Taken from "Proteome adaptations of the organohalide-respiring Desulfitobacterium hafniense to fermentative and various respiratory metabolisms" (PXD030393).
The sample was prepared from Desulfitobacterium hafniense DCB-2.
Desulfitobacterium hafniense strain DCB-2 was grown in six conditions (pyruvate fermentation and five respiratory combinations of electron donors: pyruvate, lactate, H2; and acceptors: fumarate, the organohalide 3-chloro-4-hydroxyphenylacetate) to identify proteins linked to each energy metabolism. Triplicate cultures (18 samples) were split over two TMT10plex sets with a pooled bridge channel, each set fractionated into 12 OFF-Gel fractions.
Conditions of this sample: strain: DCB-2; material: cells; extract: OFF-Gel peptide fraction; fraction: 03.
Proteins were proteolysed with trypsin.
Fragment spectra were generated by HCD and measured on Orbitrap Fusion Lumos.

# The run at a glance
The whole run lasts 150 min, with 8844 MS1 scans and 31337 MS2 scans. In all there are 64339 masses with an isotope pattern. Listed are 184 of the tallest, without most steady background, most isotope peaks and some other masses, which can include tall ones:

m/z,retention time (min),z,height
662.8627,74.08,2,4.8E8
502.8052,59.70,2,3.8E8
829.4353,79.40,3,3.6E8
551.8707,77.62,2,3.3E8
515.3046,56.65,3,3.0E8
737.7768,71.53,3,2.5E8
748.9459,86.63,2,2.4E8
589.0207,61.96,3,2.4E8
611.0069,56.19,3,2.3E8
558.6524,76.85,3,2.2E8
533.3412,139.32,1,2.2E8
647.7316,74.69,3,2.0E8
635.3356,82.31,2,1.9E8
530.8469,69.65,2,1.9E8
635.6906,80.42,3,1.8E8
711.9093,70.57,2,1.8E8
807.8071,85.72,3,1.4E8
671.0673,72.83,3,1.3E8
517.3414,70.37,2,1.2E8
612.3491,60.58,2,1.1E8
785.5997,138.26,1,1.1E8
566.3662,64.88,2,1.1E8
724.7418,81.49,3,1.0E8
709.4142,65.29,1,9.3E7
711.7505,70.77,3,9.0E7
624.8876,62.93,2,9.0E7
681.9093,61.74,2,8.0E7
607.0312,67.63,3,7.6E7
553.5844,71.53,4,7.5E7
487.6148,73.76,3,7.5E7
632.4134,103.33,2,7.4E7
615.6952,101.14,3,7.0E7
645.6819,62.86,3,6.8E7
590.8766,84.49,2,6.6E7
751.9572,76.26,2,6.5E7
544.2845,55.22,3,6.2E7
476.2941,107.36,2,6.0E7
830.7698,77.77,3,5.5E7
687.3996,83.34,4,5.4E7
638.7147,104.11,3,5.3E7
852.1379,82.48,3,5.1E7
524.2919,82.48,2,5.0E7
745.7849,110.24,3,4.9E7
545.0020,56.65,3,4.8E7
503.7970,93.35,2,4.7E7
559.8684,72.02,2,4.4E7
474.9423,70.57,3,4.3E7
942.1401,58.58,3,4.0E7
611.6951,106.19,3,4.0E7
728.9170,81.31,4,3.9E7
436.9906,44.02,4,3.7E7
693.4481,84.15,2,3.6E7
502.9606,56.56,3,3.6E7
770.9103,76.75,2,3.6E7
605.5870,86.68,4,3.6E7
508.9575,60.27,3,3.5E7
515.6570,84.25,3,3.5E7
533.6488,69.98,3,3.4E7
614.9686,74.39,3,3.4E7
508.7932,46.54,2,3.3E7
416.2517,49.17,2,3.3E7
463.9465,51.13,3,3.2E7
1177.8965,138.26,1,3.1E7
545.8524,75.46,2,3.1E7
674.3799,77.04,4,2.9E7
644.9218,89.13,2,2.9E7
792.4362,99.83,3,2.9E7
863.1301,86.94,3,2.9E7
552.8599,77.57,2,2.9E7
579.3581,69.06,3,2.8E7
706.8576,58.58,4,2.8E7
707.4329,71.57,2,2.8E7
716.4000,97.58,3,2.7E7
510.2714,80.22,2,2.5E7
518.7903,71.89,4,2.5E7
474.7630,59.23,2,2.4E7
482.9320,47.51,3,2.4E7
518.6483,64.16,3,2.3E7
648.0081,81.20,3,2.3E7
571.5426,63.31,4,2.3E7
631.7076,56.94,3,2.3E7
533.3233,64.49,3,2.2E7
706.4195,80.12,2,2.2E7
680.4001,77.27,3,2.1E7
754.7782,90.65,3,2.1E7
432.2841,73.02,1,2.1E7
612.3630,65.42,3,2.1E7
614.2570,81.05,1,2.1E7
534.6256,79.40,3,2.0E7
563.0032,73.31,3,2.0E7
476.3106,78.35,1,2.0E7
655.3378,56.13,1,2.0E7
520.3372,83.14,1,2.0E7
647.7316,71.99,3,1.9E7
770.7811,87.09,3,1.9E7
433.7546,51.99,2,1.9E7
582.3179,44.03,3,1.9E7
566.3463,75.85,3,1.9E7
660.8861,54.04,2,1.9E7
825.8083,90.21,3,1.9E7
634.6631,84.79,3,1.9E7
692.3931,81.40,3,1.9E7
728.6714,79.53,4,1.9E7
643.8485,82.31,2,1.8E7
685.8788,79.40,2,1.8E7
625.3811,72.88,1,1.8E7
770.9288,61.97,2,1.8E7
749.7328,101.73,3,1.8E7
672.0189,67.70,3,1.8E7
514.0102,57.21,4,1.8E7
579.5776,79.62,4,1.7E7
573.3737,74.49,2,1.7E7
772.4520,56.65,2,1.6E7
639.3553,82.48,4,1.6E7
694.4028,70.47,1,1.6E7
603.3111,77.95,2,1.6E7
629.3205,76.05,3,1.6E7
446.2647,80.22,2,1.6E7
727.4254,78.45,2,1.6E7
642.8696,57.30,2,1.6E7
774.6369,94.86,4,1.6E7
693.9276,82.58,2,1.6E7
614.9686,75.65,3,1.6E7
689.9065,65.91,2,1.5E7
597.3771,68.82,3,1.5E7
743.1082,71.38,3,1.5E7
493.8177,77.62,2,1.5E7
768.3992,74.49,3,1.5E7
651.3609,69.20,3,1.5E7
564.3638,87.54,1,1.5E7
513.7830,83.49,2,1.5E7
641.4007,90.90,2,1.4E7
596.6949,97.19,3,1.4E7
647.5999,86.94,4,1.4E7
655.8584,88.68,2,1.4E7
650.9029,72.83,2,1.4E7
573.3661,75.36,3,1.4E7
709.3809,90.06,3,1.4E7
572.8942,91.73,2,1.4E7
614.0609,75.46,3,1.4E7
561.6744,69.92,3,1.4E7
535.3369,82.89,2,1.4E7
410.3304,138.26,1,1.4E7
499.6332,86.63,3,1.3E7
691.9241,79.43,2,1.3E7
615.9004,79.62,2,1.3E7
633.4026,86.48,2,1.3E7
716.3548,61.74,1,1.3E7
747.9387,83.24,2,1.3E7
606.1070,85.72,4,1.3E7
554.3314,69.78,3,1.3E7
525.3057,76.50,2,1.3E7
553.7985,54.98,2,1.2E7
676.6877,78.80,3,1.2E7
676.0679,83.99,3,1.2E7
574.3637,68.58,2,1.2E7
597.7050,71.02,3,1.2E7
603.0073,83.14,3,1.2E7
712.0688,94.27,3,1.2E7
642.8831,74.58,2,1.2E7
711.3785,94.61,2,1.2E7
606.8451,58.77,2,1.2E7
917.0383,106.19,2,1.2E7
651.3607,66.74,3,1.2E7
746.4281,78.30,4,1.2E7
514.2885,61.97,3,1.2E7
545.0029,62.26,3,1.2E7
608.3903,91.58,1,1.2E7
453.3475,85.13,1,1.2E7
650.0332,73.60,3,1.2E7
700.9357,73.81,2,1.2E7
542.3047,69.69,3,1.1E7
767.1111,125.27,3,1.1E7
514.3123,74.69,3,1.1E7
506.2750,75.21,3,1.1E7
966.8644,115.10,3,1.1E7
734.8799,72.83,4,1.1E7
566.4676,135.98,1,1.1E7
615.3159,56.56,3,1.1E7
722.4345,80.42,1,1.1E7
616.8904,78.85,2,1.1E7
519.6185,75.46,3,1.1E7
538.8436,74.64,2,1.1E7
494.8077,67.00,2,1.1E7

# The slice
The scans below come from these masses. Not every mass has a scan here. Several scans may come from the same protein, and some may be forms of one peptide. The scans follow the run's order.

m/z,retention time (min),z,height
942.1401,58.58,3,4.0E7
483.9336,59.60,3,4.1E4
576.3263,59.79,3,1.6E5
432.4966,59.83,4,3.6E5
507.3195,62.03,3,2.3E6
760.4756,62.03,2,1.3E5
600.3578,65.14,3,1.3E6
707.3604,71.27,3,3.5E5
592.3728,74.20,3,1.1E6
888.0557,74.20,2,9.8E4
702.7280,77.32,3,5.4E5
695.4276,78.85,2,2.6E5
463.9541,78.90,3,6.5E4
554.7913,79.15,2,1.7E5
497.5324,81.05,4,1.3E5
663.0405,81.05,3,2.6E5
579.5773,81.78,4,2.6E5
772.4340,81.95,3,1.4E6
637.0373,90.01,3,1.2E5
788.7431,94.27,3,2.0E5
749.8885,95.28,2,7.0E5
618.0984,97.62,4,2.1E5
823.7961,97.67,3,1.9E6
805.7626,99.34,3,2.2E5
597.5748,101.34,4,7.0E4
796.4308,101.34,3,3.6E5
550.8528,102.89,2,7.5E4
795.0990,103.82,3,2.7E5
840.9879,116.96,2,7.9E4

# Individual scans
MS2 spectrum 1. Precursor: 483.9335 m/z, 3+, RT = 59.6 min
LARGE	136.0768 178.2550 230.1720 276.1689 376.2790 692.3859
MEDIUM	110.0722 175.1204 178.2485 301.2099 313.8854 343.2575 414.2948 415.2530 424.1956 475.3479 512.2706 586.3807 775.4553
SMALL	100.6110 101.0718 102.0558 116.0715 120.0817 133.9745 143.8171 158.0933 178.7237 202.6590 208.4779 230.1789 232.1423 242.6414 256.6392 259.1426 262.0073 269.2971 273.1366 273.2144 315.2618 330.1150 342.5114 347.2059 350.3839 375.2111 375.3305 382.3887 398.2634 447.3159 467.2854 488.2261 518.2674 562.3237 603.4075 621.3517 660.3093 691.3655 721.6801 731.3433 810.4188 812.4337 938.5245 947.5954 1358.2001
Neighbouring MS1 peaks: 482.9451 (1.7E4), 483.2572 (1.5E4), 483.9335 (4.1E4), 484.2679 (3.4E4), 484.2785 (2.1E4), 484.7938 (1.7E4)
Call: (+229.16)-EH(+15.99)YGDQVK(+229.16) (confidence 0.35); else anything else (confidence 0.65)
Identified fragments:
376.2790,y1 +K(+229.16)
475.3479,y2 +V
603.4075,y3 +Q
775.4553,y5 +GD
938.5245,y6 +Y
512.2706,b2 +(+229.16)-EH(+15.99)
256.6392,b2^2+
424.1956,b5^2+ +YGD
488.2261,b6^2+ +Q
586.3807,y3-NH3
101.0718,imm. Q
102.0558,imm. E
110.0722,imm. H
136.0768,imm. Y
230.1720,intact tag

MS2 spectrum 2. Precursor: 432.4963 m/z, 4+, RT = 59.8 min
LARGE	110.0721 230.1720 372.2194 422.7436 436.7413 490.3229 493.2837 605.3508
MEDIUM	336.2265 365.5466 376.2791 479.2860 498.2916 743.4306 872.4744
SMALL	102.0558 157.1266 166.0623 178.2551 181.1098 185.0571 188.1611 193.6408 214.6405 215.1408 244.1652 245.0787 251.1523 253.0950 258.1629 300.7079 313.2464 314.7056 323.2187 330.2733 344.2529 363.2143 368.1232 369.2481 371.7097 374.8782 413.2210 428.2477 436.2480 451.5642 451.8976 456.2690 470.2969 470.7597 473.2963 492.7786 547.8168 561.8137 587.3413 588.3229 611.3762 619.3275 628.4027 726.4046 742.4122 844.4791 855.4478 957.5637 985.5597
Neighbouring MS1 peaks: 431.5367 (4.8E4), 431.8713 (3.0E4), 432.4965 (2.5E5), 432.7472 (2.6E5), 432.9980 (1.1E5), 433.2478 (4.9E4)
Call: (+229.16)-RELDELHDNK(+229.16) (confidence 0.99)
Identified fragments:
376.2791,y1 +K(+229.16)
490.3229,y2 +N
605.3508,y3 +D
742.4122,y4 +H
371.7097,y4^2+
428.2477,y5^2+ +L
492.7786,y6^2+ +E
193.6408,b1^2+ +(+229.16)-R
258.1629,b2^2+ +E
628.4027,b3 +L
314.7056,b3^2+
743.4306,b4 +D
372.2194,b4^2+
872.4744,b5 +E
436.7413,b5^2+
985.5597,b6 +L
493.2837,b6^2+
561.8137,b7^2+ +H
374.8782,b7^3+
619.3275,b8^2+ +D
413.2210,b8^3+
473.2963,y2-NH3
587.3413,y3-H2O
588.3229,y3-NH3
498.2916,b2-NH3
611.3762,b3-NH3
726.4046,b4-NH3
363.2143,b4-H2O^2+
855.4478,b5-NH3
844.4791,a5
957.5637,a6
245.0787,int(DE)
251.1523,int(LH)
253.0950,int(HD)
102.0558,imm. E
110.0721,imm. H
230.1720,intact tag

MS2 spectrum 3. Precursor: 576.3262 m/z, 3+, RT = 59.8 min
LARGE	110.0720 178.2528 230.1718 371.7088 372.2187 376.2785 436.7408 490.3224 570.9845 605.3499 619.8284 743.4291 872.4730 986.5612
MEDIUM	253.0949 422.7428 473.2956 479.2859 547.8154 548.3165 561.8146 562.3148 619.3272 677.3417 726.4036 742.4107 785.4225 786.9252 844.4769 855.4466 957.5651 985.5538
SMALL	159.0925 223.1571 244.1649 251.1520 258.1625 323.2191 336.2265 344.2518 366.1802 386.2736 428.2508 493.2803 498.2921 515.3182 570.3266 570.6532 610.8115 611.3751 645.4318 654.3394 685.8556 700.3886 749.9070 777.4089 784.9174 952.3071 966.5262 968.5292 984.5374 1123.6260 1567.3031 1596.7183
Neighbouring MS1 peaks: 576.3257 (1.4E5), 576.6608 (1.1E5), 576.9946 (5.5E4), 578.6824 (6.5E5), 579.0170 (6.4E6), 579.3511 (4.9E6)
Same neutral mass as scan 2, in a different charge state and at about the same time. The peaks in common include scan 2's b7^2+, b8^2+, y1, y2, y3, y4, y4^2+ and y5^2+.
Call: (+229.16)-RELDELHDNK(+229.16) (confidence 0.99)
Identified fragments:
376.2785,y1 +K(+229.16)
490.3224,y2 +N
605.3499,y3 +D
742.4107,y4 +H
371.7088,y4^2+
428.2508,y5^2+ +L
984.5374,y6 +E
386.2736,b1 +(+229.16)-R
515.3182,b2 +E
258.1625,b2^2+
743.4291,b4 +LD
372.2187,b4^2+
872.4730,b5 +E
436.7408,b5^2+
985.5538,b6 +L
493.2803,b6^2+
561.8146,b7^2+ +H
619.3272,b8^2+ +D
473.2956,y2-NH3
966.5262,y6-H2O
498.2921,b2-NH3
611.3751,b3-NH3
726.4036,b4-NH3
855.4466,b5-NH3
968.5292,b6-NH3
610.8115,b8-NH3^2+
844.4769,a5
957.5651,a6
570.3266,parent-H2O^3+
570.6532,parent-NH3^3+
223.1571,int(LH-CO)
251.1520,int(LH)
253.0949,int(HD)
366.1802,int(LHD)
110.0720,imm. H
230.1718,intact tag
562.3148,b7^2+ iso1
619.8284,b8^2+ iso1

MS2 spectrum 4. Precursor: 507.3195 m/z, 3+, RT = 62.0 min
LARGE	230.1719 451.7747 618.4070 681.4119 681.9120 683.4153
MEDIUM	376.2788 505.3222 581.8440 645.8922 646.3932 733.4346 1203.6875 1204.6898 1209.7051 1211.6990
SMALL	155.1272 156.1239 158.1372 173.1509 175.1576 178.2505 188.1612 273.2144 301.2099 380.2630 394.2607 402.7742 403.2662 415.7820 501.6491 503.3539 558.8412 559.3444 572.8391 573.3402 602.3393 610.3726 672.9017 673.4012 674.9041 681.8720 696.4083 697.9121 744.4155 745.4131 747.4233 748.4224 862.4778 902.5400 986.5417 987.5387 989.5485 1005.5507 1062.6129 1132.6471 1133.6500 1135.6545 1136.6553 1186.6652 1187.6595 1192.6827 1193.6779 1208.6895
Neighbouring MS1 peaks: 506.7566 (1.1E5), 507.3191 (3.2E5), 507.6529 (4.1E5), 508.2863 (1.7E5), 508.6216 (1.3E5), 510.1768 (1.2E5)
Call: (+229.16)-AK(+229.16)EDLEK(+229.16) (confidence 0.99)
Identified fragments:
376.2788,y1 +K(+229.16)
505.3222,y2 +E
618.4070,y3 +L
733.4346,y4 +D
862.4778,y5 +E
610.3726,y6^2+ +K(+229.16)
301.2099,b1 +(+229.16)-A
394.2607,b3^2+ +K(+229.16)E
902.5400,b4 +D
451.7747,b4^2+
572.8391,b6^2+ +LE
273.2144,a1
602.3393,int(K(+229.16)ED)
230.1719,intact tag
573.3402,b6^2+ iso1

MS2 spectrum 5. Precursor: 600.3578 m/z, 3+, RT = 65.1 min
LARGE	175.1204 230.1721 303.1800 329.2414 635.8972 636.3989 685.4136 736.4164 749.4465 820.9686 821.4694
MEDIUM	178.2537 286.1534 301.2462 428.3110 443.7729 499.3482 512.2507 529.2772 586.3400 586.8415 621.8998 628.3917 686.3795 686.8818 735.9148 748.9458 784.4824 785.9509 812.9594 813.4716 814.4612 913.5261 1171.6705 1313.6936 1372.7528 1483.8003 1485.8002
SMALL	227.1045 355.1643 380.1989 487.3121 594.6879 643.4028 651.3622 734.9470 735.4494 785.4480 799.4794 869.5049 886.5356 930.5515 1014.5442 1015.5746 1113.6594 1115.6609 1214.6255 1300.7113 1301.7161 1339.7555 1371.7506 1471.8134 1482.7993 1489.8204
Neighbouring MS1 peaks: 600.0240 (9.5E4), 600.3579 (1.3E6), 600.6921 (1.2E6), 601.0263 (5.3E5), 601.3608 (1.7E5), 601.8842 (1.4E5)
Call: (+229.16)-VVAEGVEK(+229.16)PEQR (confidence 0.99)
Identified fragments:
175.1204,y1 +R
303.1800,y2 +Q
529.2772,y4 +PE
886.5356,y5 +K(+229.16)
443.7729,y5^2+
1015.5746,y6 +E
1171.6705,y8 +GV
586.3400,y8^2+
1300.7113,y9 +E
1371.7506,y10 +A
686.3795,y10^2+
735.9148,y11^2+ +V
329.2414,b1 +(+229.16)-V
428.3110,b2 +V
499.3482,b3 +A
628.3917,b4 +E
685.4136,b5 +G
784.4824,b6 +V
913.5261,b7 +E
635.8972,b8^2+ +K(+229.16)
748.9458,b10^2+ +PE
286.1534,y2-NH3
512.2507,y4-NH3
869.5049,y5-NH3
301.2462,a1
227.1045,int(PE)
355.1643,int(PEQ)
487.3121,int(EK(+229.16))
643.4028,int(GVEK(+229.16))
230.1721,intact tag
586.8415,y8^2+ iso1
636.3989,b8^2+ iso1
1301.7161,y9 iso1
1372.7528,y10 iso1

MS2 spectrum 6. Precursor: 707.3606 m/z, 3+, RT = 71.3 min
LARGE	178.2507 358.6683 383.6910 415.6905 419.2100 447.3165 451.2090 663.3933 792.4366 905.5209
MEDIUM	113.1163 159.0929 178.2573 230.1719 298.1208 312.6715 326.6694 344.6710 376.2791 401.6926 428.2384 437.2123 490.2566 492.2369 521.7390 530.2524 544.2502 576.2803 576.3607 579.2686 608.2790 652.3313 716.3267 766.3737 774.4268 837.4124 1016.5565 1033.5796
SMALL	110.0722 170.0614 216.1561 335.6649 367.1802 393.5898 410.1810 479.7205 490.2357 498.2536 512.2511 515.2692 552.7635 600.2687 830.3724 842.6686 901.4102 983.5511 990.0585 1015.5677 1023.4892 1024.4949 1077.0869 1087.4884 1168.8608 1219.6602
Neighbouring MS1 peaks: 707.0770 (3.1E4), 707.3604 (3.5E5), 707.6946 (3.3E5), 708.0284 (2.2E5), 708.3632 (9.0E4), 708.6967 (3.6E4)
Call: (+229.16)-M(+15.99)DSHNAWQIESEAK(+229.16) (confidence 0.99)
Identified fragments:
376.2791,y1 +K(+229.16)
447.3165,y2 +A
576.3607,y3 +E
663.3933,y4 +S
792.4366,y5 +E
905.5209,y6 +I
1033.5796,y7 +Q
1219.6602,y8 +W
492.2369,b2 +(+229.16)-M(+15.99)D
579.2686,b3 +S
716.3267,b4 +H
358.6683,b4^2+
830.3724,b5 +N
415.6905,b5^2+
901.4102,b6 +A
451.2090,b6^2+
1087.4884,b7 +W
544.2502,b7^2+
608.2790,b8^2+ +Q
774.4268,y5-H2O
1015.5677,y7-H2O
1016.5565,y7-NH3
428.2384,b2-CH4SO
515.2692,b3-CH4SO
652.3313,b4-CH4SO
766.3737,b5-CH4SO
837.4124,b6-CH4SO
1023.4892,b7-CH4SO
410.1810,int(SHNA)
110.0722,imm. H
159.0929,imm. W
230.1719,intact tag
1024.4949,b7-CH4SO iso1

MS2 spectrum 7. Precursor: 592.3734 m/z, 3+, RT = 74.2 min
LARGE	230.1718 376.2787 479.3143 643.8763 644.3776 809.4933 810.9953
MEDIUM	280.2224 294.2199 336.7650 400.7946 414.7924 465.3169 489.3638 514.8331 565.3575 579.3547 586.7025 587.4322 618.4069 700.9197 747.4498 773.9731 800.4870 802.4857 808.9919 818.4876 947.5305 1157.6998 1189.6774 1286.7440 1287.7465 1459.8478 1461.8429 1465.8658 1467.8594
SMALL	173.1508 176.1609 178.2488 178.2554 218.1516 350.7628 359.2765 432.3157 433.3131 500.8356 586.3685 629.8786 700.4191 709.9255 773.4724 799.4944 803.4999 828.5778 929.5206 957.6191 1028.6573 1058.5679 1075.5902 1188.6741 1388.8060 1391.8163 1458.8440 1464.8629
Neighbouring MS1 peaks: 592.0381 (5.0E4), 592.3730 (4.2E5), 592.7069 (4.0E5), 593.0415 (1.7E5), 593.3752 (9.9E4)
Call: (+229.16)-K(+229.16)LQEAEELK(+229.16) (confidence 0.99)
Identified fragments:
376.2787,y1 +K(+229.16)
489.3638,y2 +L
618.4069,y3 +E
747.4498,y4 +E
818.4876,y5 +A
947.5305,y6 +E
1075.5902,y7 +Q
1188.6741,y8 +L
587.4322,b1 +(+229.16)-K(+229.16)
294.2199,b1^2+
350.7628,b2^2+ +L
828.5778,b3 +Q
414.7924,b3^2+
957.6191,b4 +E
479.3143,b4^2+
1028.6573,b5 +A
514.8331,b5^2+
1157.6998,b6 +E
579.3547,b6^2+
1286.7440,b7 +E
643.8763,b7^2+
700.4191,b8^2+ +L
929.5206,y6-H2O
1058.5679,y7-NH3
586.3685,parent-H2O^3+
586.7025,parent-NH3^3+
230.1718,intact tag
644.3776,b7^2+ iso1
700.9197,b8^2+ iso1
1189.6774,y8 iso1
1287.7465,b7 iso1

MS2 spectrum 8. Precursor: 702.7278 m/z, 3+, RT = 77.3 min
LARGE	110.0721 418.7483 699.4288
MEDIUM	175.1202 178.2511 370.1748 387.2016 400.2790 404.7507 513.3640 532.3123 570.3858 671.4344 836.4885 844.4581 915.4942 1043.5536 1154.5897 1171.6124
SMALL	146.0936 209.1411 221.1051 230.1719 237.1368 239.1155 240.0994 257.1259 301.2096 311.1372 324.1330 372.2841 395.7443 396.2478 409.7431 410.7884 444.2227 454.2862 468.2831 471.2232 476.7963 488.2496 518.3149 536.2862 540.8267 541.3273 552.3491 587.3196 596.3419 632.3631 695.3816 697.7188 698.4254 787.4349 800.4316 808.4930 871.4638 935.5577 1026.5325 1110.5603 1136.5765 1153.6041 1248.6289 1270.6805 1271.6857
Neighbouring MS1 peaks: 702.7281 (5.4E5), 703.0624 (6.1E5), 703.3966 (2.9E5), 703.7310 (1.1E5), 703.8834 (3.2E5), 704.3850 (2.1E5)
Call: (+229.16)-AVLGEHVQQAGSLVTPDR (confidence 0.99)
Identified fragments:
175.1202,y1 +R
387.2016,y3 +PD
488.2496,y4 +T
587.3196,y5 +V
787.4349,y7 +SL
844.4581,y8 +G
915.4942,y9 +A
1043.5536,y10 +Q
1171.6124,y11 +Q
1270.6805,y12 +V
301.2096,b1 +(+229.16)-A
400.2790,b2 +V
513.3640,b3 +L
570.3858,b4 +G
699.4288,b5 +E
836.4885,b6 +H
418.7483,b6^2+
935.5577,b7 +V
468.2831,b7^2+
532.3123,b8^2+ +Q
596.3419,b9^2+ +Q
370.1748,y3-NH3
471.2232,y4-NH3
1026.5325,y10-NH3
1153.6041,y11-H2O
1154.5897,y11-NH3
409.7431,b6-H2O^2+
695.3816,b12-NH3^2+
372.2841,a2
671.4344,a5
808.4930,a6
209.1411,int(HV-CO)
237.1368,int(HV)
257.1259,int(QQ)
324.1330,int(GEH)
110.0721,imm. H
230.1719,intact tag
1271.6857,y12 iso1

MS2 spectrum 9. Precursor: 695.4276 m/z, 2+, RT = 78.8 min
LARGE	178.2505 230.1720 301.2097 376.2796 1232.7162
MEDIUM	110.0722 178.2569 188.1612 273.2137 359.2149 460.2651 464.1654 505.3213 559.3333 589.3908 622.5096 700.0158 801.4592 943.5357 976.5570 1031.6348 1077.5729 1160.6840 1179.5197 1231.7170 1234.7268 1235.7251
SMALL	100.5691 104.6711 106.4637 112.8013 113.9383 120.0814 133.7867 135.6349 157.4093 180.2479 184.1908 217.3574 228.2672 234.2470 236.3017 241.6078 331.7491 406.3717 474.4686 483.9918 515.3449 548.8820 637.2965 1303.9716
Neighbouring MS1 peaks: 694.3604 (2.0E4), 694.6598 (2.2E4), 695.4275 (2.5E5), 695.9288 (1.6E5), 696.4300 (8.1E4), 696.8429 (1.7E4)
Call: (+229.16)-ETVLEAAAK(+229.16) (confidence 0.98)
Identified fragments:
376.2796,y1 +K(+229.16)
589.3908,y4 +AAA
1031.6348,y8
359.2149,b1 +(+229.16)-E
460.2651,b2 +T
559.3333,b3 +V
801.4592,b5 +LE
943.5357,b7 +AA
230.1720,intact tag

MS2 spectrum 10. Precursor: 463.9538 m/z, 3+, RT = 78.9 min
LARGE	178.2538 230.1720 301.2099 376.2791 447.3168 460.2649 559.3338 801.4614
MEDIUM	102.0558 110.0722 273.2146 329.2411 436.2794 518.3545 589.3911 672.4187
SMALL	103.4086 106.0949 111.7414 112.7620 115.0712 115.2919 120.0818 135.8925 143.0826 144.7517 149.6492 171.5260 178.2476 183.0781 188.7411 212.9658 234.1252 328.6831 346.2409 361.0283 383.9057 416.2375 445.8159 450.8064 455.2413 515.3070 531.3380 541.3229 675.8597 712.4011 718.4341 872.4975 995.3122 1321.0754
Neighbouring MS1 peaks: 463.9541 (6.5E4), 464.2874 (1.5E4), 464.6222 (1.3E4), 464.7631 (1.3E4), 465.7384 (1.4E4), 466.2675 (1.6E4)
The same neutral mass as scan 9, at another charge and at about the same time. The peaks in common include that scan's b2, b3, b5, y1 and y4.
Call: (+229.16)-ETVLEAAAK(+229.16) (confidence 0.99)
Identified fragments:
376.2791,y1 +K(+229.16)
447.3168,y2 +A
518.3545,y3 +A
589.3911,y4 +A
718.4341,y5 +E
460.2649,b2 +(+229.16)-ET
559.3338,b3 +V
672.4187,b4 +L
801.4614,b5 +E
872.4975,b6 +A
541.3229,b3-H2O
531.3380,a3
143.0826,int(AA)
102.0558,imm. E
230.1720,intact tag

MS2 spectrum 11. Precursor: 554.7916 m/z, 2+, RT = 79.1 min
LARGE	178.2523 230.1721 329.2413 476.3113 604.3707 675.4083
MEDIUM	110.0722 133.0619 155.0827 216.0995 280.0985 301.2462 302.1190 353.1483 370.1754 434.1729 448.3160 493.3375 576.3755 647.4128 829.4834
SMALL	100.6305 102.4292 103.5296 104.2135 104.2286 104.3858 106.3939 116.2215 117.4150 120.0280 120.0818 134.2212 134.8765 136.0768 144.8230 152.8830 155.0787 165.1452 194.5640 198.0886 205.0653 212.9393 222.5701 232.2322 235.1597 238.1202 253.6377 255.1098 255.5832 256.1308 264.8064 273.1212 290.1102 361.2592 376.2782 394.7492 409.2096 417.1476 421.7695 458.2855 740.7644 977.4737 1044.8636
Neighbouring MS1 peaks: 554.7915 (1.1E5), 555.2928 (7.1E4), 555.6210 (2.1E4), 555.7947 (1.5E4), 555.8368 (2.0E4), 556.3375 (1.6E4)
Call: (+229.16)-VFQAPGM(+15.99)N (confidence 0.99)
Identified fragments:
133.0619,y1 +N
280.0985,y2 +M(+15.99)
434.1729,y4 +PG
329.2413,b1 +(+229.16)-V
476.3113,b2 +F
604.3707,b3 +Q
675.4083,b4 +A
829.4834,b6 +PG
216.0995,y2-CH4SO
273.1212,y3-CH4SO
370.1754,y4-CH4SO
417.1476,y4-NH3
301.2462,a1
448.3160,a2
576.3755,a3
647.4128,a4
155.0827,int(PG)
205.0653,int(GM(+15.99))
302.1190,int(PGM(+15.99))
120.0818,imm. F
230.1721,intact tag

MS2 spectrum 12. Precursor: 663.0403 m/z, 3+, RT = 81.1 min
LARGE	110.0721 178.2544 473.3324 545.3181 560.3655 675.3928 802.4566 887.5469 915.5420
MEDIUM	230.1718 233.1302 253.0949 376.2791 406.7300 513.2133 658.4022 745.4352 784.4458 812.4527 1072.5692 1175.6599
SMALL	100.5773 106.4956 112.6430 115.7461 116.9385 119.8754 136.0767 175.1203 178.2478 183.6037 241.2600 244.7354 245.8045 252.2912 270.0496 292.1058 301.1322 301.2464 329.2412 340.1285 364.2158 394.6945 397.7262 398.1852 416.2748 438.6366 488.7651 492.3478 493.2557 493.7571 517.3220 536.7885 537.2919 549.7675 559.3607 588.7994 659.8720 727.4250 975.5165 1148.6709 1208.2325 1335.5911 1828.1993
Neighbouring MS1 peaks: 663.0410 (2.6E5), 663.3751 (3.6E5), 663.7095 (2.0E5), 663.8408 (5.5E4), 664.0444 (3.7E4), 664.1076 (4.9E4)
Call: (+229.16)-VSELSGIPYHDSPK(+229.16) (confidence 0.99)
Identified fragments:
376.2791,y1 +K(+229.16)
473.3324,y2 +P
560.3655,y3 +S
675.3928,y4 +D
812.4527,y5 +H
406.7300,y5^2+
975.5165,y6 +Y
1072.5692,y7 +P
536.7885,y7^2+
329.2412,b1 +(+229.16)-V
416.2748,b2 +S
545.3181,b3 +E
658.4022,b4 +L
745.4352,b5 +S
802.4566,b6 +G
915.5420,b7 +I
1175.6599,b9 +PY
397.7262,y5-H2O^2+
727.4250,b5-H2O
784.4458,b6-H2O
301.2464,a1
517.3220,a3
887.5469,a7
253.0949,int(HD)
301.1322,int(YH)
340.1285,int(HDS)
398.1852,int(PYH)
513.2133,int(PYHD)
110.0721,imm. H
136.0767,imm. Y
230.1718,intact tag
537.2919,y7^2+ iso1

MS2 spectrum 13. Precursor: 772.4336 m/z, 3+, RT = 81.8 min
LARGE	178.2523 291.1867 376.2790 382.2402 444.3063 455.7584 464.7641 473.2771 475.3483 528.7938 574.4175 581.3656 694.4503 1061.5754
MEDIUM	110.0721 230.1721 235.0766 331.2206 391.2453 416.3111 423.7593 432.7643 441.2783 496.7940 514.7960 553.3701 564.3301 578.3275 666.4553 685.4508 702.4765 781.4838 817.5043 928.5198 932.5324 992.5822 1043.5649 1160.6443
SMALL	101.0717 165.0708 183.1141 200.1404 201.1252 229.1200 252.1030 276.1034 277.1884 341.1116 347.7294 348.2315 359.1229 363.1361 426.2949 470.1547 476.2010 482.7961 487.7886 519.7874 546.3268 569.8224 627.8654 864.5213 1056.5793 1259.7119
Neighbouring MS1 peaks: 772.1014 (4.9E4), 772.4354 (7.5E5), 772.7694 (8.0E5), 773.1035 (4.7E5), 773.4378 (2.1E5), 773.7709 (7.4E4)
Call: (+229.16)-TIHISM(+15.99)QVVEDDQVVK(+229.16) (confidence 0.99)
Identified fragments:
376.2790,y1 +K(+229.16)
475.3483,y2 +V
574.4175,y3 +V
702.4765,y4 +Q
817.5043,y5 +D
932.5324,y6 +D
1061.5754,y7 +E
1160.6443,y8 +V
1259.7119,y9 +V
331.2206,b1 +(+229.16)-T
444.3063,b2 +I
581.3656,b3 +H
291.1867,b3^2+
694.4503,b4 +I
347.7294,b4^2+
781.4838,b5 +S
391.2453,b5^2+
928.5198,b6 +M(+15.99)
464.7641,b6^2+
1056.5793,b7 +Q
528.7938,b7^2+
578.3275,b8^2+ +V
627.8654,b9^2+ +V
685.4508,y4-NH3
1043.5649,y7-H2O
426.2949,b2-H2O
382.2402,b5-H2O^2+
864.5213,b6-CH4SO
455.7584,b6-H2O^2+
992.5822,b7-CH4SO
519.7874,b7-H2O^2+
416.3111,a2
553.3701,a3
666.4553,a4
183.1141,int(IS-H2O)
201.1252,int(IS)
229.1200,int(VE)
235.0766,int(SM(+15.99))
276.1034,int(M(+15.99)Q)
359.1229,int(DDQ)
363.1361,int(SM(+15.99)Q)
101.0717,imm. Q
110.0721,imm. H
230.1721,intact tag

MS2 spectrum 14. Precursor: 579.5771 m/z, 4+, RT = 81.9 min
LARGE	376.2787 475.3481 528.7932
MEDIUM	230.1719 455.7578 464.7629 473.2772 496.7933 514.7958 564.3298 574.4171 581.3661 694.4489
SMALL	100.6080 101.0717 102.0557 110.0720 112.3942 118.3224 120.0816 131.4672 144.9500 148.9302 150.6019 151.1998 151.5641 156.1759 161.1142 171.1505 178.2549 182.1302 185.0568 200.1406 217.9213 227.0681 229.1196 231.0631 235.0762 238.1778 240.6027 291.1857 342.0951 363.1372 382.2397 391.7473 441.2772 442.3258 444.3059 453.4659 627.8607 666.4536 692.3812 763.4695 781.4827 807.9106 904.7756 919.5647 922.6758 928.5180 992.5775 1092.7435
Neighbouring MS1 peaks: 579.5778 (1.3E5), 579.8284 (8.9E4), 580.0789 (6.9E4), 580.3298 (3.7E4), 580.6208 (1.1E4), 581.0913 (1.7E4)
Same neutral mass as scan 13, in a different charge state and at about the same time. Recurring here: scan 13's b5, b6, b6^2+, b7^2+, b9^2+, y1, y2 and y3.
Call: (+229.16)-TIHISM(+15.99)QVVEDDQVVK(+229.16) (confidence 0.99)
Identified fragments:
376.2787,y1 +K(+229.16)
475.3481,y2 +V
238.1778,y2^2+
574.4171,y3 +V
444.3059,b2 +(+229.16)-TI
581.3661,b3 +H
291.1857,b3^2+
694.4489,b4 +I
781.4827,b5 +S
928.5180,b6 +M(+15.99)
464.7629,b6^2+
528.7932,b7^2+ +Q
627.8607,b9^2+ +VV
692.3812,b10^2+ +E
763.4695,b5-H2O
382.2397,b5-H2O^2+
455.7578,b6-H2O^2+
992.5775,b7-CH4SO
666.4536,a4
229.1196,int(VE)
231.0631,int(DD)
235.0762,int(SM(+15.99))
363.1372,int(SM(+15.99)Q)
101.0717,imm. Q
102.0557,imm. E
110.0720,imm. H
230.1719,intact tag

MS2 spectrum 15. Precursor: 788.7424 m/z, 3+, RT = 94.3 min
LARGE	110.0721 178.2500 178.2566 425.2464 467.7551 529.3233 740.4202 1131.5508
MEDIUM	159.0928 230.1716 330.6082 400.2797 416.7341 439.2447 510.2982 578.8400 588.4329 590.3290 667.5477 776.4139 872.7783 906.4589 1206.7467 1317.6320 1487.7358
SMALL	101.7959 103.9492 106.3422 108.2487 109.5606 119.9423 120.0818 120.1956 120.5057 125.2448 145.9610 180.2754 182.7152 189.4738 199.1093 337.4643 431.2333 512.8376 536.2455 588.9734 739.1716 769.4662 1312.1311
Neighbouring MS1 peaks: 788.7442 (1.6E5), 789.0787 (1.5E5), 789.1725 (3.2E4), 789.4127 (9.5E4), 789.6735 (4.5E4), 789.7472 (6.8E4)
Call: (+229.16)-AVEPNHGLWPEEWTSINR (confidence 0.99)
Identified fragments:
590.3290,y5
776.4139,y6 +W
1131.5508,y9 +PEE
1317.6320,y10 +W
1487.7358,y12 +GL
400.2797,b2 +(+229.16)-AV
529.3233,b3 +E
740.4202,b5 +PN
439.2447,b6^2+ +H
467.7551,b7^2+ +G
110.0721,imm. H
159.0928,imm. W
230.1716,intact tag

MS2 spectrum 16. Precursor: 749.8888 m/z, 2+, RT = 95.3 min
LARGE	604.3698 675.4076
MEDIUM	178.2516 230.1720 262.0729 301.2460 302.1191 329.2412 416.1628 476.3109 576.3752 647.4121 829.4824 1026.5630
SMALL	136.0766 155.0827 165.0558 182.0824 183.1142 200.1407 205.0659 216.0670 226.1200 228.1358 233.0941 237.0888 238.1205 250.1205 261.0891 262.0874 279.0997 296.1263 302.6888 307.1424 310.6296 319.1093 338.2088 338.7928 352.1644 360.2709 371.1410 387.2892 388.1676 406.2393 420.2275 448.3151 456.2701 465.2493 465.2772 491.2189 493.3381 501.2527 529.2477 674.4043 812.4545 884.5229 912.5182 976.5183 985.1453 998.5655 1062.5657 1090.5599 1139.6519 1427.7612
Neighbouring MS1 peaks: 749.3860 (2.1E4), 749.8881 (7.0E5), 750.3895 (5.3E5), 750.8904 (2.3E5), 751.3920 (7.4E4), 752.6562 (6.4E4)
Compared with scan 11, this peptide measures about 390.19 Da heavier. The peaks in common include that scan's b1, b2, b3, b4 and b6.
Call: (+229.16)-VFQAPGM(+15.99)NINY (confidence 0.98)
Identified fragments:
182.0824,y1 +Y
296.1263,y2 +N
329.2412,b1 +(+229.16)-V
476.3109,b2 +F
604.3698,b3 +Q
675.4076,b4 +A
829.4824,b6 +PG
976.5183,b7 +M(+15.99)
1090.5599,b8 +N
279.0997,y2-NH3
812.4545,b6-NH3
912.5182,b7-CH4SO
1026.5630,b8-CH4SO
1139.6519,b9-CH4SO
301.2460,a1
448.3151,a2
576.3752,a3
647.4121,a4
1062.5657,a8
155.0827,int(PG)
200.1407,int(NI-CO)
205.0659,int(GM(+15.99))
226.1200,int(APG)
228.1358,int(NI)
262.0874,int(M(+15.99)N)
302.1191,int(PGM(+15.99))
319.1093,int(GM(+15.99)N)
416.1628,int(PGM(+15.99)N)
529.2477,int(PGM(+15.99)NI)
136.0766,imm. Y
230.1720,intact tag

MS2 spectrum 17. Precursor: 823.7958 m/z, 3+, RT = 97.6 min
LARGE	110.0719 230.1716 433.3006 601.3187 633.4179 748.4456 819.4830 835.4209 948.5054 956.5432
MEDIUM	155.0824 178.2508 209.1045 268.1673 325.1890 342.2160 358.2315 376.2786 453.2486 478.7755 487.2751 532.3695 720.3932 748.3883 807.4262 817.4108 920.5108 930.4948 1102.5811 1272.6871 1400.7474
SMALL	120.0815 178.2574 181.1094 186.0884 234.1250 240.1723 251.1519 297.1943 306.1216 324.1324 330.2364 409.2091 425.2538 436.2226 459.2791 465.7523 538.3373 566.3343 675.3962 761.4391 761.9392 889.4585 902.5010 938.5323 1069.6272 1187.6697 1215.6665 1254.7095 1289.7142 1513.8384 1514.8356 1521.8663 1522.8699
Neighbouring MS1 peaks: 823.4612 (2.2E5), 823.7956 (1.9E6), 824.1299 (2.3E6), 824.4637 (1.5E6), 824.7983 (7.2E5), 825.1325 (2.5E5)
Call: (+229.16)-QENFSLPGLGQIHADTVGK(+229.16) (confidence 0.99)
Identified fragments:
376.2786,y1 +K(+229.16)
433.3006,y2 +G
532.3695,y3 +V
633.4179,y4 +T
748.4456,y5 +D
819.4830,y6 +A
956.5432,y7 +H
478.7755,y7^2+
1069.6272,y8 +I
1254.7095,y10 +GQ
1521.8663,y13 +PGL
761.4391,y13^2+
358.2315,b1 +(+229.16)-Q
487.2751,b2 +E
601.3187,b3 +N
748.3883,b4 +F
835.4209,b5 +S
948.5054,b6 +L
1102.5811,b8 +PG
1215.6665,b9 +L
1272.6871,b10 +G
1400.7474,b11 +Q
1513.8384,b12 +I
938.5323,y7-H2O
675.3962,y11-H2O^2+
817.4108,b5-H2O
930.4948,b6-H2O
330.2364,a1
459.2791,a2
720.3932,a4
807.4262,a5
920.5108,a6
1187.6697,a9
155.0824,int(PG)
181.1094,int(HA-CO)
186.0884,int(GQ)
209.1045,int(HA)
251.1519,int(IH)
268.1673,int(LPG)
324.1324,int(HAD)
325.1890,int(PGLG)
453.2486,int(PGLGQ)
566.3343,int(PGLGQI)
110.0719,imm. H
120.0815,imm. F
230.1716,intact tag
761.9392,y13^2+ iso1
1514.8356,b12 iso1
1522.8699,y13 iso1

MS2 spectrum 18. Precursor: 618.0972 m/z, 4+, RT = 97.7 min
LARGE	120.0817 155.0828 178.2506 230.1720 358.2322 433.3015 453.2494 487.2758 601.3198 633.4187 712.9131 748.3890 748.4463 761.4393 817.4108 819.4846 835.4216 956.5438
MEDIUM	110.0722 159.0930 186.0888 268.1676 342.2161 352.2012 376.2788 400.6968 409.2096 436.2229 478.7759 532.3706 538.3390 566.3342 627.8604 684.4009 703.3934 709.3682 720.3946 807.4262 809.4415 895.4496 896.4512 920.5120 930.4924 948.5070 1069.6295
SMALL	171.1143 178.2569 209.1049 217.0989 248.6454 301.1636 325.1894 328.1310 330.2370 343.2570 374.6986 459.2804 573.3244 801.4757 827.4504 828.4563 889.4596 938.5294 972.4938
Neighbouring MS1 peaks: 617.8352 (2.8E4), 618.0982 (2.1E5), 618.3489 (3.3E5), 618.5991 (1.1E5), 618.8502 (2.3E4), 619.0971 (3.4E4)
The same neutral mass as scan 17, in a different charge state and at about the same time. Recurring here: that scan's y3, y4, y5, y6, y7, y7^2+, y8 and y13^2+.
Call: (+229.16)-QENFSLPGLGQIHADTVGK(+229.16) (confidence 0.99)
Identified fragments:
376.2788,y1 +K(+229.16)
433.3015,y2 +G
532.3706,y3 +V
633.4187,y4 +T
748.4463,y5 +D
819.4846,y6 +A
956.5438,y7 +H
478.7759,y7^2+
1069.6295,y8 +I
627.8604,y10^2+ +GQ
684.4009,y11^2+ +L
712.9131,y12^2+ +G
761.4393,y13^2+ +P
358.2322,b1 +(+229.16)-Q
487.2758,b2 +E
601.3198,b3 +N
748.3890,b4 +F
835.4216,b5 +S
948.5070,b6 +L
801.4757,y6-H2O
938.5294,y7-H2O
817.4108,b5-H2O
930.4924,b6-H2O
330.2370,a1
459.2804,a2
573.3244,a3
720.3946,a4
807.4262,a5
920.5120,a6
155.0828,int(PG)
171.1143,int(GL)
186.0888,int(GQ)
209.1049,int(HA)
268.1676,int(LPG)
325.1894,int(PGLG)
453.2494,int(PGLGQ)
566.3342,int(PGLGQI)
110.0722,imm. H
120.0817,imm. F
230.1720,intact tag

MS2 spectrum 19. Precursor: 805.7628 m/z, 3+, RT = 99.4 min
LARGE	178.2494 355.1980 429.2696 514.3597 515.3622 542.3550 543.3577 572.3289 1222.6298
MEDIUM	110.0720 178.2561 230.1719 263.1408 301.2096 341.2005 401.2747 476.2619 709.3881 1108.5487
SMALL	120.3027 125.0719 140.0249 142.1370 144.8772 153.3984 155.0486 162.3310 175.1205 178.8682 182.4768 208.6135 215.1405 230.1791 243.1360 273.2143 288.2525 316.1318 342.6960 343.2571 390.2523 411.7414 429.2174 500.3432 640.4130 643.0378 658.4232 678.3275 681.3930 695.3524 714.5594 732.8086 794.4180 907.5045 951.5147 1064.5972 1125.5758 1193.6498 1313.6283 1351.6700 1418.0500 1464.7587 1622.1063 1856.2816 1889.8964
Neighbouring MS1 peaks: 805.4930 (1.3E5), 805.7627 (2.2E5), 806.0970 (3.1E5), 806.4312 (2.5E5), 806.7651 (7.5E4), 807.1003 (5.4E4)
Call: (+229.16)-INDHLELEPW(+31.99)LVQTYQR (confidence 0.90)
Identified fragments:
175.1205,y1 +R
695.3524,y5
794.4180,y6 +V
907.5045,y7 +L
1125.5758,y8 +W(+31.99)
1222.6298,y9 +P
1351.6700,y10 +E
1464.7587,y11 +L
343.2571,b1 +(+229.16)-I
572.3289,b3 +ND
709.3881,b4 +H
355.1980,b4^2+
411.7414,b5^2+ +L
951.5147,b6 +E
476.2619,b6^2+
1064.5972,b7 +L
1193.6498,b8 +E
678.3275,y5-NH3
1108.5487,y8-NH3
681.3930,a4
429.2174,int(PW(+31.99)L)
110.0720,imm. H
230.1719,intact tag

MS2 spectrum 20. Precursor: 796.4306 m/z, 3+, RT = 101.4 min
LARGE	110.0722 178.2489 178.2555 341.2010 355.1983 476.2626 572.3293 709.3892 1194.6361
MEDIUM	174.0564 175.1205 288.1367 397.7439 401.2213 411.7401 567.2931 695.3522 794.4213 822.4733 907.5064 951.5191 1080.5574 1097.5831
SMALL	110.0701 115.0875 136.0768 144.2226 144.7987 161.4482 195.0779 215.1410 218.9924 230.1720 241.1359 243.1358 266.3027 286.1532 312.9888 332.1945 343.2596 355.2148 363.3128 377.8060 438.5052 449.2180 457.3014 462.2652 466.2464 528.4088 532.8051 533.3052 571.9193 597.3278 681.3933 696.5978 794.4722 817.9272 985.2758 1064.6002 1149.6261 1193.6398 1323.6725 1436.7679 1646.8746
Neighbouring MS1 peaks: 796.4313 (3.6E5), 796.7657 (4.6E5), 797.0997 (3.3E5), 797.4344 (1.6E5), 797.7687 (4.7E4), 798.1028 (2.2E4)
Against scan 19, the neutral mass is about 28.00 Da lighter. Recurring here: that scan's b6, b6^2+, b7, b8, y1, y5, y6 and y7. Shifted by that mass: scan 19's y8 to 1097.5831, y9 to 1194.6361, y10 to 1323.6725, y11 to 1436.7679.
Call: (+229.16)-INDHLELEPW(+3.99)LVQTYQR (confidence 0.90)
Identified fragments:
175.1205,y1 +R
466.2464,y3 +YQ
567.2931,y4 +T
695.3522,y5 +Q
794.4213,y6 +V
907.5064,y7 +L
1097.5831,y8 +W(+3.99)
1194.6361,y9 +P
1323.6725,y10 +E
1436.7679,y11 +L
343.2596,b1 +(+229.16)-I
457.3014,b2 +N
572.3293,b3 +D
709.3892,b4 +H
355.1983,b4^2+
822.4733,b5 +L
411.7401,b5^2+
951.5191,b6 +E
476.2626,b6^2+
1064.6002,b7 +L
532.8051,b7^2+
1193.6398,b8 +E
597.3278,b8^2+
286.1532,y2-NH3
449.2180,y3-NH3
1080.5574,y8-NH3
681.3933,a4
215.1410,int(LE-CO)
243.1358,int(LE)
288.1367,int(PW(+3.99))
401.2213,int(PW(+3.99)L)
110.0722,imm. H
136.0768,imm. Y
230.1720,intact tag
533.3052,b7^2+ iso1

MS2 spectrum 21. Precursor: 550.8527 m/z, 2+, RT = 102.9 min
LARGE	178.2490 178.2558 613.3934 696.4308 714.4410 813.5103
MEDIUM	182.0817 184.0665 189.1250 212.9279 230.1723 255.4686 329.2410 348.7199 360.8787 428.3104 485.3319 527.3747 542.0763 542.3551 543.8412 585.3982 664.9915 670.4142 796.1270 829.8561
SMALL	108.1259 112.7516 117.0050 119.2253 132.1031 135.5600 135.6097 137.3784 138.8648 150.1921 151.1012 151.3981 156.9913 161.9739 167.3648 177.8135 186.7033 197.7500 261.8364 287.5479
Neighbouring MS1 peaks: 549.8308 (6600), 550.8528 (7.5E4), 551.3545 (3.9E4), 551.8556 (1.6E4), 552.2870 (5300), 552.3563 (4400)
Call: (+229.16)-VVGGATVVGL (confidence 0.99)
Identified fragments:
132.1031,y1 +L
189.1250,y2 +G
329.2410,b1 +(+229.16)-V
428.3104,b2 +V
485.3319,b3 +G
542.3551,b4 +G
613.3934,b5 +A
714.4410,b6 +T
813.5103,b7 +V
696.4308,b6-H2O
585.3982,a5
230.1723,intact tag

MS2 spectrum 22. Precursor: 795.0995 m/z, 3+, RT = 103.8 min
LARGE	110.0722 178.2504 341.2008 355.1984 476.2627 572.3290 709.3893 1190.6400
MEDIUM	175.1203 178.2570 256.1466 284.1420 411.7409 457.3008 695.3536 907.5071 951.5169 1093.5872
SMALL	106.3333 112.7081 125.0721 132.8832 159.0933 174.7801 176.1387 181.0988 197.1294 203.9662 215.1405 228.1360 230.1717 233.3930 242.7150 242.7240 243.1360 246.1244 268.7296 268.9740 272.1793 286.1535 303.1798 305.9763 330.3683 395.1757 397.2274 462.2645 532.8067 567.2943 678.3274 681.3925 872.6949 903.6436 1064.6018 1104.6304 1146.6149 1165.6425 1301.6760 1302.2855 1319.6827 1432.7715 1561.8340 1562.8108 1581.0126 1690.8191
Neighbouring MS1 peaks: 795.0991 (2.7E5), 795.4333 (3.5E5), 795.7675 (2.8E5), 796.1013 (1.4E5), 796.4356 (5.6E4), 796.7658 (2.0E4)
Compared with scan 20, the neutral mass is about 3.99 Da lighter. The peaks in common include scan 20's b6, b6^2+, b7, b7^2+, y1, y4, y5 and y7. Moved by the same mass: that scan's y8 to 1093.5872, y9 to 1190.6400, y10 to 1319.6827, y11 to 1432.7715.
Call: (+229.16)-INDHLELEPWLVQTYQR (confidence 0.99)
Identified fragments:
175.1203,y1 +R
303.1798,y2 +Q
567.2943,y4 +TY
695.3536,y5 +Q
907.5071,y7 +LV
1093.5872,y8 +W
1190.6400,y9 +P
1319.6827,y10 +E
1432.7715,y11 +L
457.3008,b2 +(+229.16)-IN
572.3290,b3 +D
709.3893,b4 +H
355.1984,b4^2+
411.7409,b5^2+ +L
951.5169,b6 +E
476.2627,b6^2+
1064.6018,b7 +L
532.8067,b7^2+
286.1535,y2-NH3
678.3274,y5-NH3
1301.6760,y10-H2O
681.3925,a4
215.1405,int(LE-CO)
228.1360,int(VQ)
243.1360,int(LE)
256.1466,int(PW-CO)
284.1420,int(PW)
397.2274,int(PWL)
110.0722,imm. H
159.0933,imm. W
230.1717,intact tag

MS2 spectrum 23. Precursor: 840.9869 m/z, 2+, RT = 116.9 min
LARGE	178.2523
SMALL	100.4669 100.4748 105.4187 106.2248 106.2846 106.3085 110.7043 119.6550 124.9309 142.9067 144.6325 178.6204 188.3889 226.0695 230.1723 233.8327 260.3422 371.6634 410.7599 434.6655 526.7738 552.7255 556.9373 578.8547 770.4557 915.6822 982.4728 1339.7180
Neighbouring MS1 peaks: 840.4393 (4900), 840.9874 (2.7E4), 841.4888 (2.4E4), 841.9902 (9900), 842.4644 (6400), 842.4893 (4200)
Call: none found

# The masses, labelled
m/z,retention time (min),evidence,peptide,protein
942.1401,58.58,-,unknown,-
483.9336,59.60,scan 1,(+229.16)-EH(+15.99)YGDQVK(+229.16) (only a guess),"IMP dehydrogenase (B8G1I1), if the peptide is right"
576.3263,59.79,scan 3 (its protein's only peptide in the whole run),(+229.16)-RELDELHDNK(+229.16),Isoprenyl transferase (B8FRG1) (rests on one peptide)
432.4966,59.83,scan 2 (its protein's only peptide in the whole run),(+229.16)-RELDELHDNK(+229.16),Isoprenyl transferase (B8FRG1) (rests on one peptide)
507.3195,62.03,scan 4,(+229.16)-AK(+229.16)EDLEK(+229.16),ABC transporter related (B8G1I7)
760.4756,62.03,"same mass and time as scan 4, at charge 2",(+229.16)-AK(+229.16)EDLEK(+229.16),ABC transporter related (B8G1I7)
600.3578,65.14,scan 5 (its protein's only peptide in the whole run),(+229.16)-VVAEGVEK(+229.16)PEQR,Diguanylate cyclase/phosphodiesterase with PAS/PAC sensor(S) (B8FTB0) (rests on one peptide)
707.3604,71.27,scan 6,(+229.16)-M(+15.99)DSHNAWQIESEAK(+229.16),ABC transporter related (B8G1I7)
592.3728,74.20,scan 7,(+229.16)-K(+229.16)LQEAEELK(+229.16),ftsY
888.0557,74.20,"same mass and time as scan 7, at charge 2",(+229.16)-K(+229.16)LQEAEELK(+229.16),ftsY
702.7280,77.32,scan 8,(+229.16)-AVLGEHVQQAGSLVTPDR,alaS
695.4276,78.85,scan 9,(+229.16)-ETVLEAAAK(+229.16),Hydrogenase (NiFe) small subunit HydA (B8FWF7)
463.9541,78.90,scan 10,(+229.16)-ETVLEAAAK(+229.16),Hydrogenase (NiFe) small subunit HydA (B8FWF7)
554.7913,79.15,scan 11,(+229.16)-VFQAPGM(+15.99)N,4-phytase (B8G1Z7)
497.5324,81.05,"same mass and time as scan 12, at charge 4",(+229.16)-VSELSGIPYHDSPK(+229.16),a variant or close relative of alaS
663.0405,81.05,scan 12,(+229.16)-VSELSGIPYHDSPK(+229.16),a variant or close relative of alaS
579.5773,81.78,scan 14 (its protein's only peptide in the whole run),(+229.16)-TIHISM(+15.99)QVVEDDQVVK(+229.16),rplY (rests on one peptide)
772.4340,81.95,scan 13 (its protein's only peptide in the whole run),(+229.16)-TIHISM(+15.99)QVVEDDQVVK(+229.16),rplY (rests on one peptide)
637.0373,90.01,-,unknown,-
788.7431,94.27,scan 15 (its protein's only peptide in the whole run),(+229.16)-AVEPNHGLWPEEWTSINR,4Fe-4S ferredoxin iron-sulfur binding domain protein (B8FXM0) (rests on one peptide)
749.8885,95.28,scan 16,(+229.16)-VFQAPGM(+15.99)NINY,4-phytase (B8G1Z7)
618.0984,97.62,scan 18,(+229.16)-QENFSLPGLGQIHADTVGK(+229.16),Hydrogenase (NiFe) small subunit HydA (B8FWF7)
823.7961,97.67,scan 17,(+229.16)-QENFSLPGLGQIHADTVGK(+229.16),Hydrogenase (NiFe) small subunit HydA (B8FWF7)
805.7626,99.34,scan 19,(+229.16)-INDHLELEPW(+31.99)LVQTYQR,Extracellular solute-binding protein family 5 (B8G0Y5)
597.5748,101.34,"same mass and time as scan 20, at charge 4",(+229.16)-INDHLELEPW(+3.99)LVQTYQR,Extracellular solute-binding protein family 5 (B8G0Y5)
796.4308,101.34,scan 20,(+229.16)-INDHLELEPW(+3.99)LVQTYQR,Extracellular solute-binding protein family 5 (B8G0Y5)
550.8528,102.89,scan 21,(+229.16)-VVGGATVVGL,Hydrogenase (NiFe) small subunit HydA (B8FWF7)
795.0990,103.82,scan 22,(+229.16)-INDHLELEPWLVQTYQR,Extracellular solute-binding protein family 5 (B8G0Y5)
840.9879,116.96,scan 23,unknown,-

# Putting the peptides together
- Scans 4 and 6: 2 peptides of ABC transporter related (Dhaf_3220, B8G1I7). These scans cover residues 128-141 and 622-628 of its 653 residues.
- Scans 8 and 12: 2 peptides of Alanine--tRNA ligase (alaS, Q24UT2) or of its close relatives.
- Scans 9, 10, 17, 18 and 21: 3 peptides of Hydrogenase (NiFe) small subunit HydA (Dhaf_2743, B8FWF7). These scans cover residues 137-145 and 310-338 of its 362 residues.
- Scans 11 and 16: 2 peptides of 4-phytase (Dhaf_0453, B8G1Z7). These scans cover residues 280-290 of its 526 residues.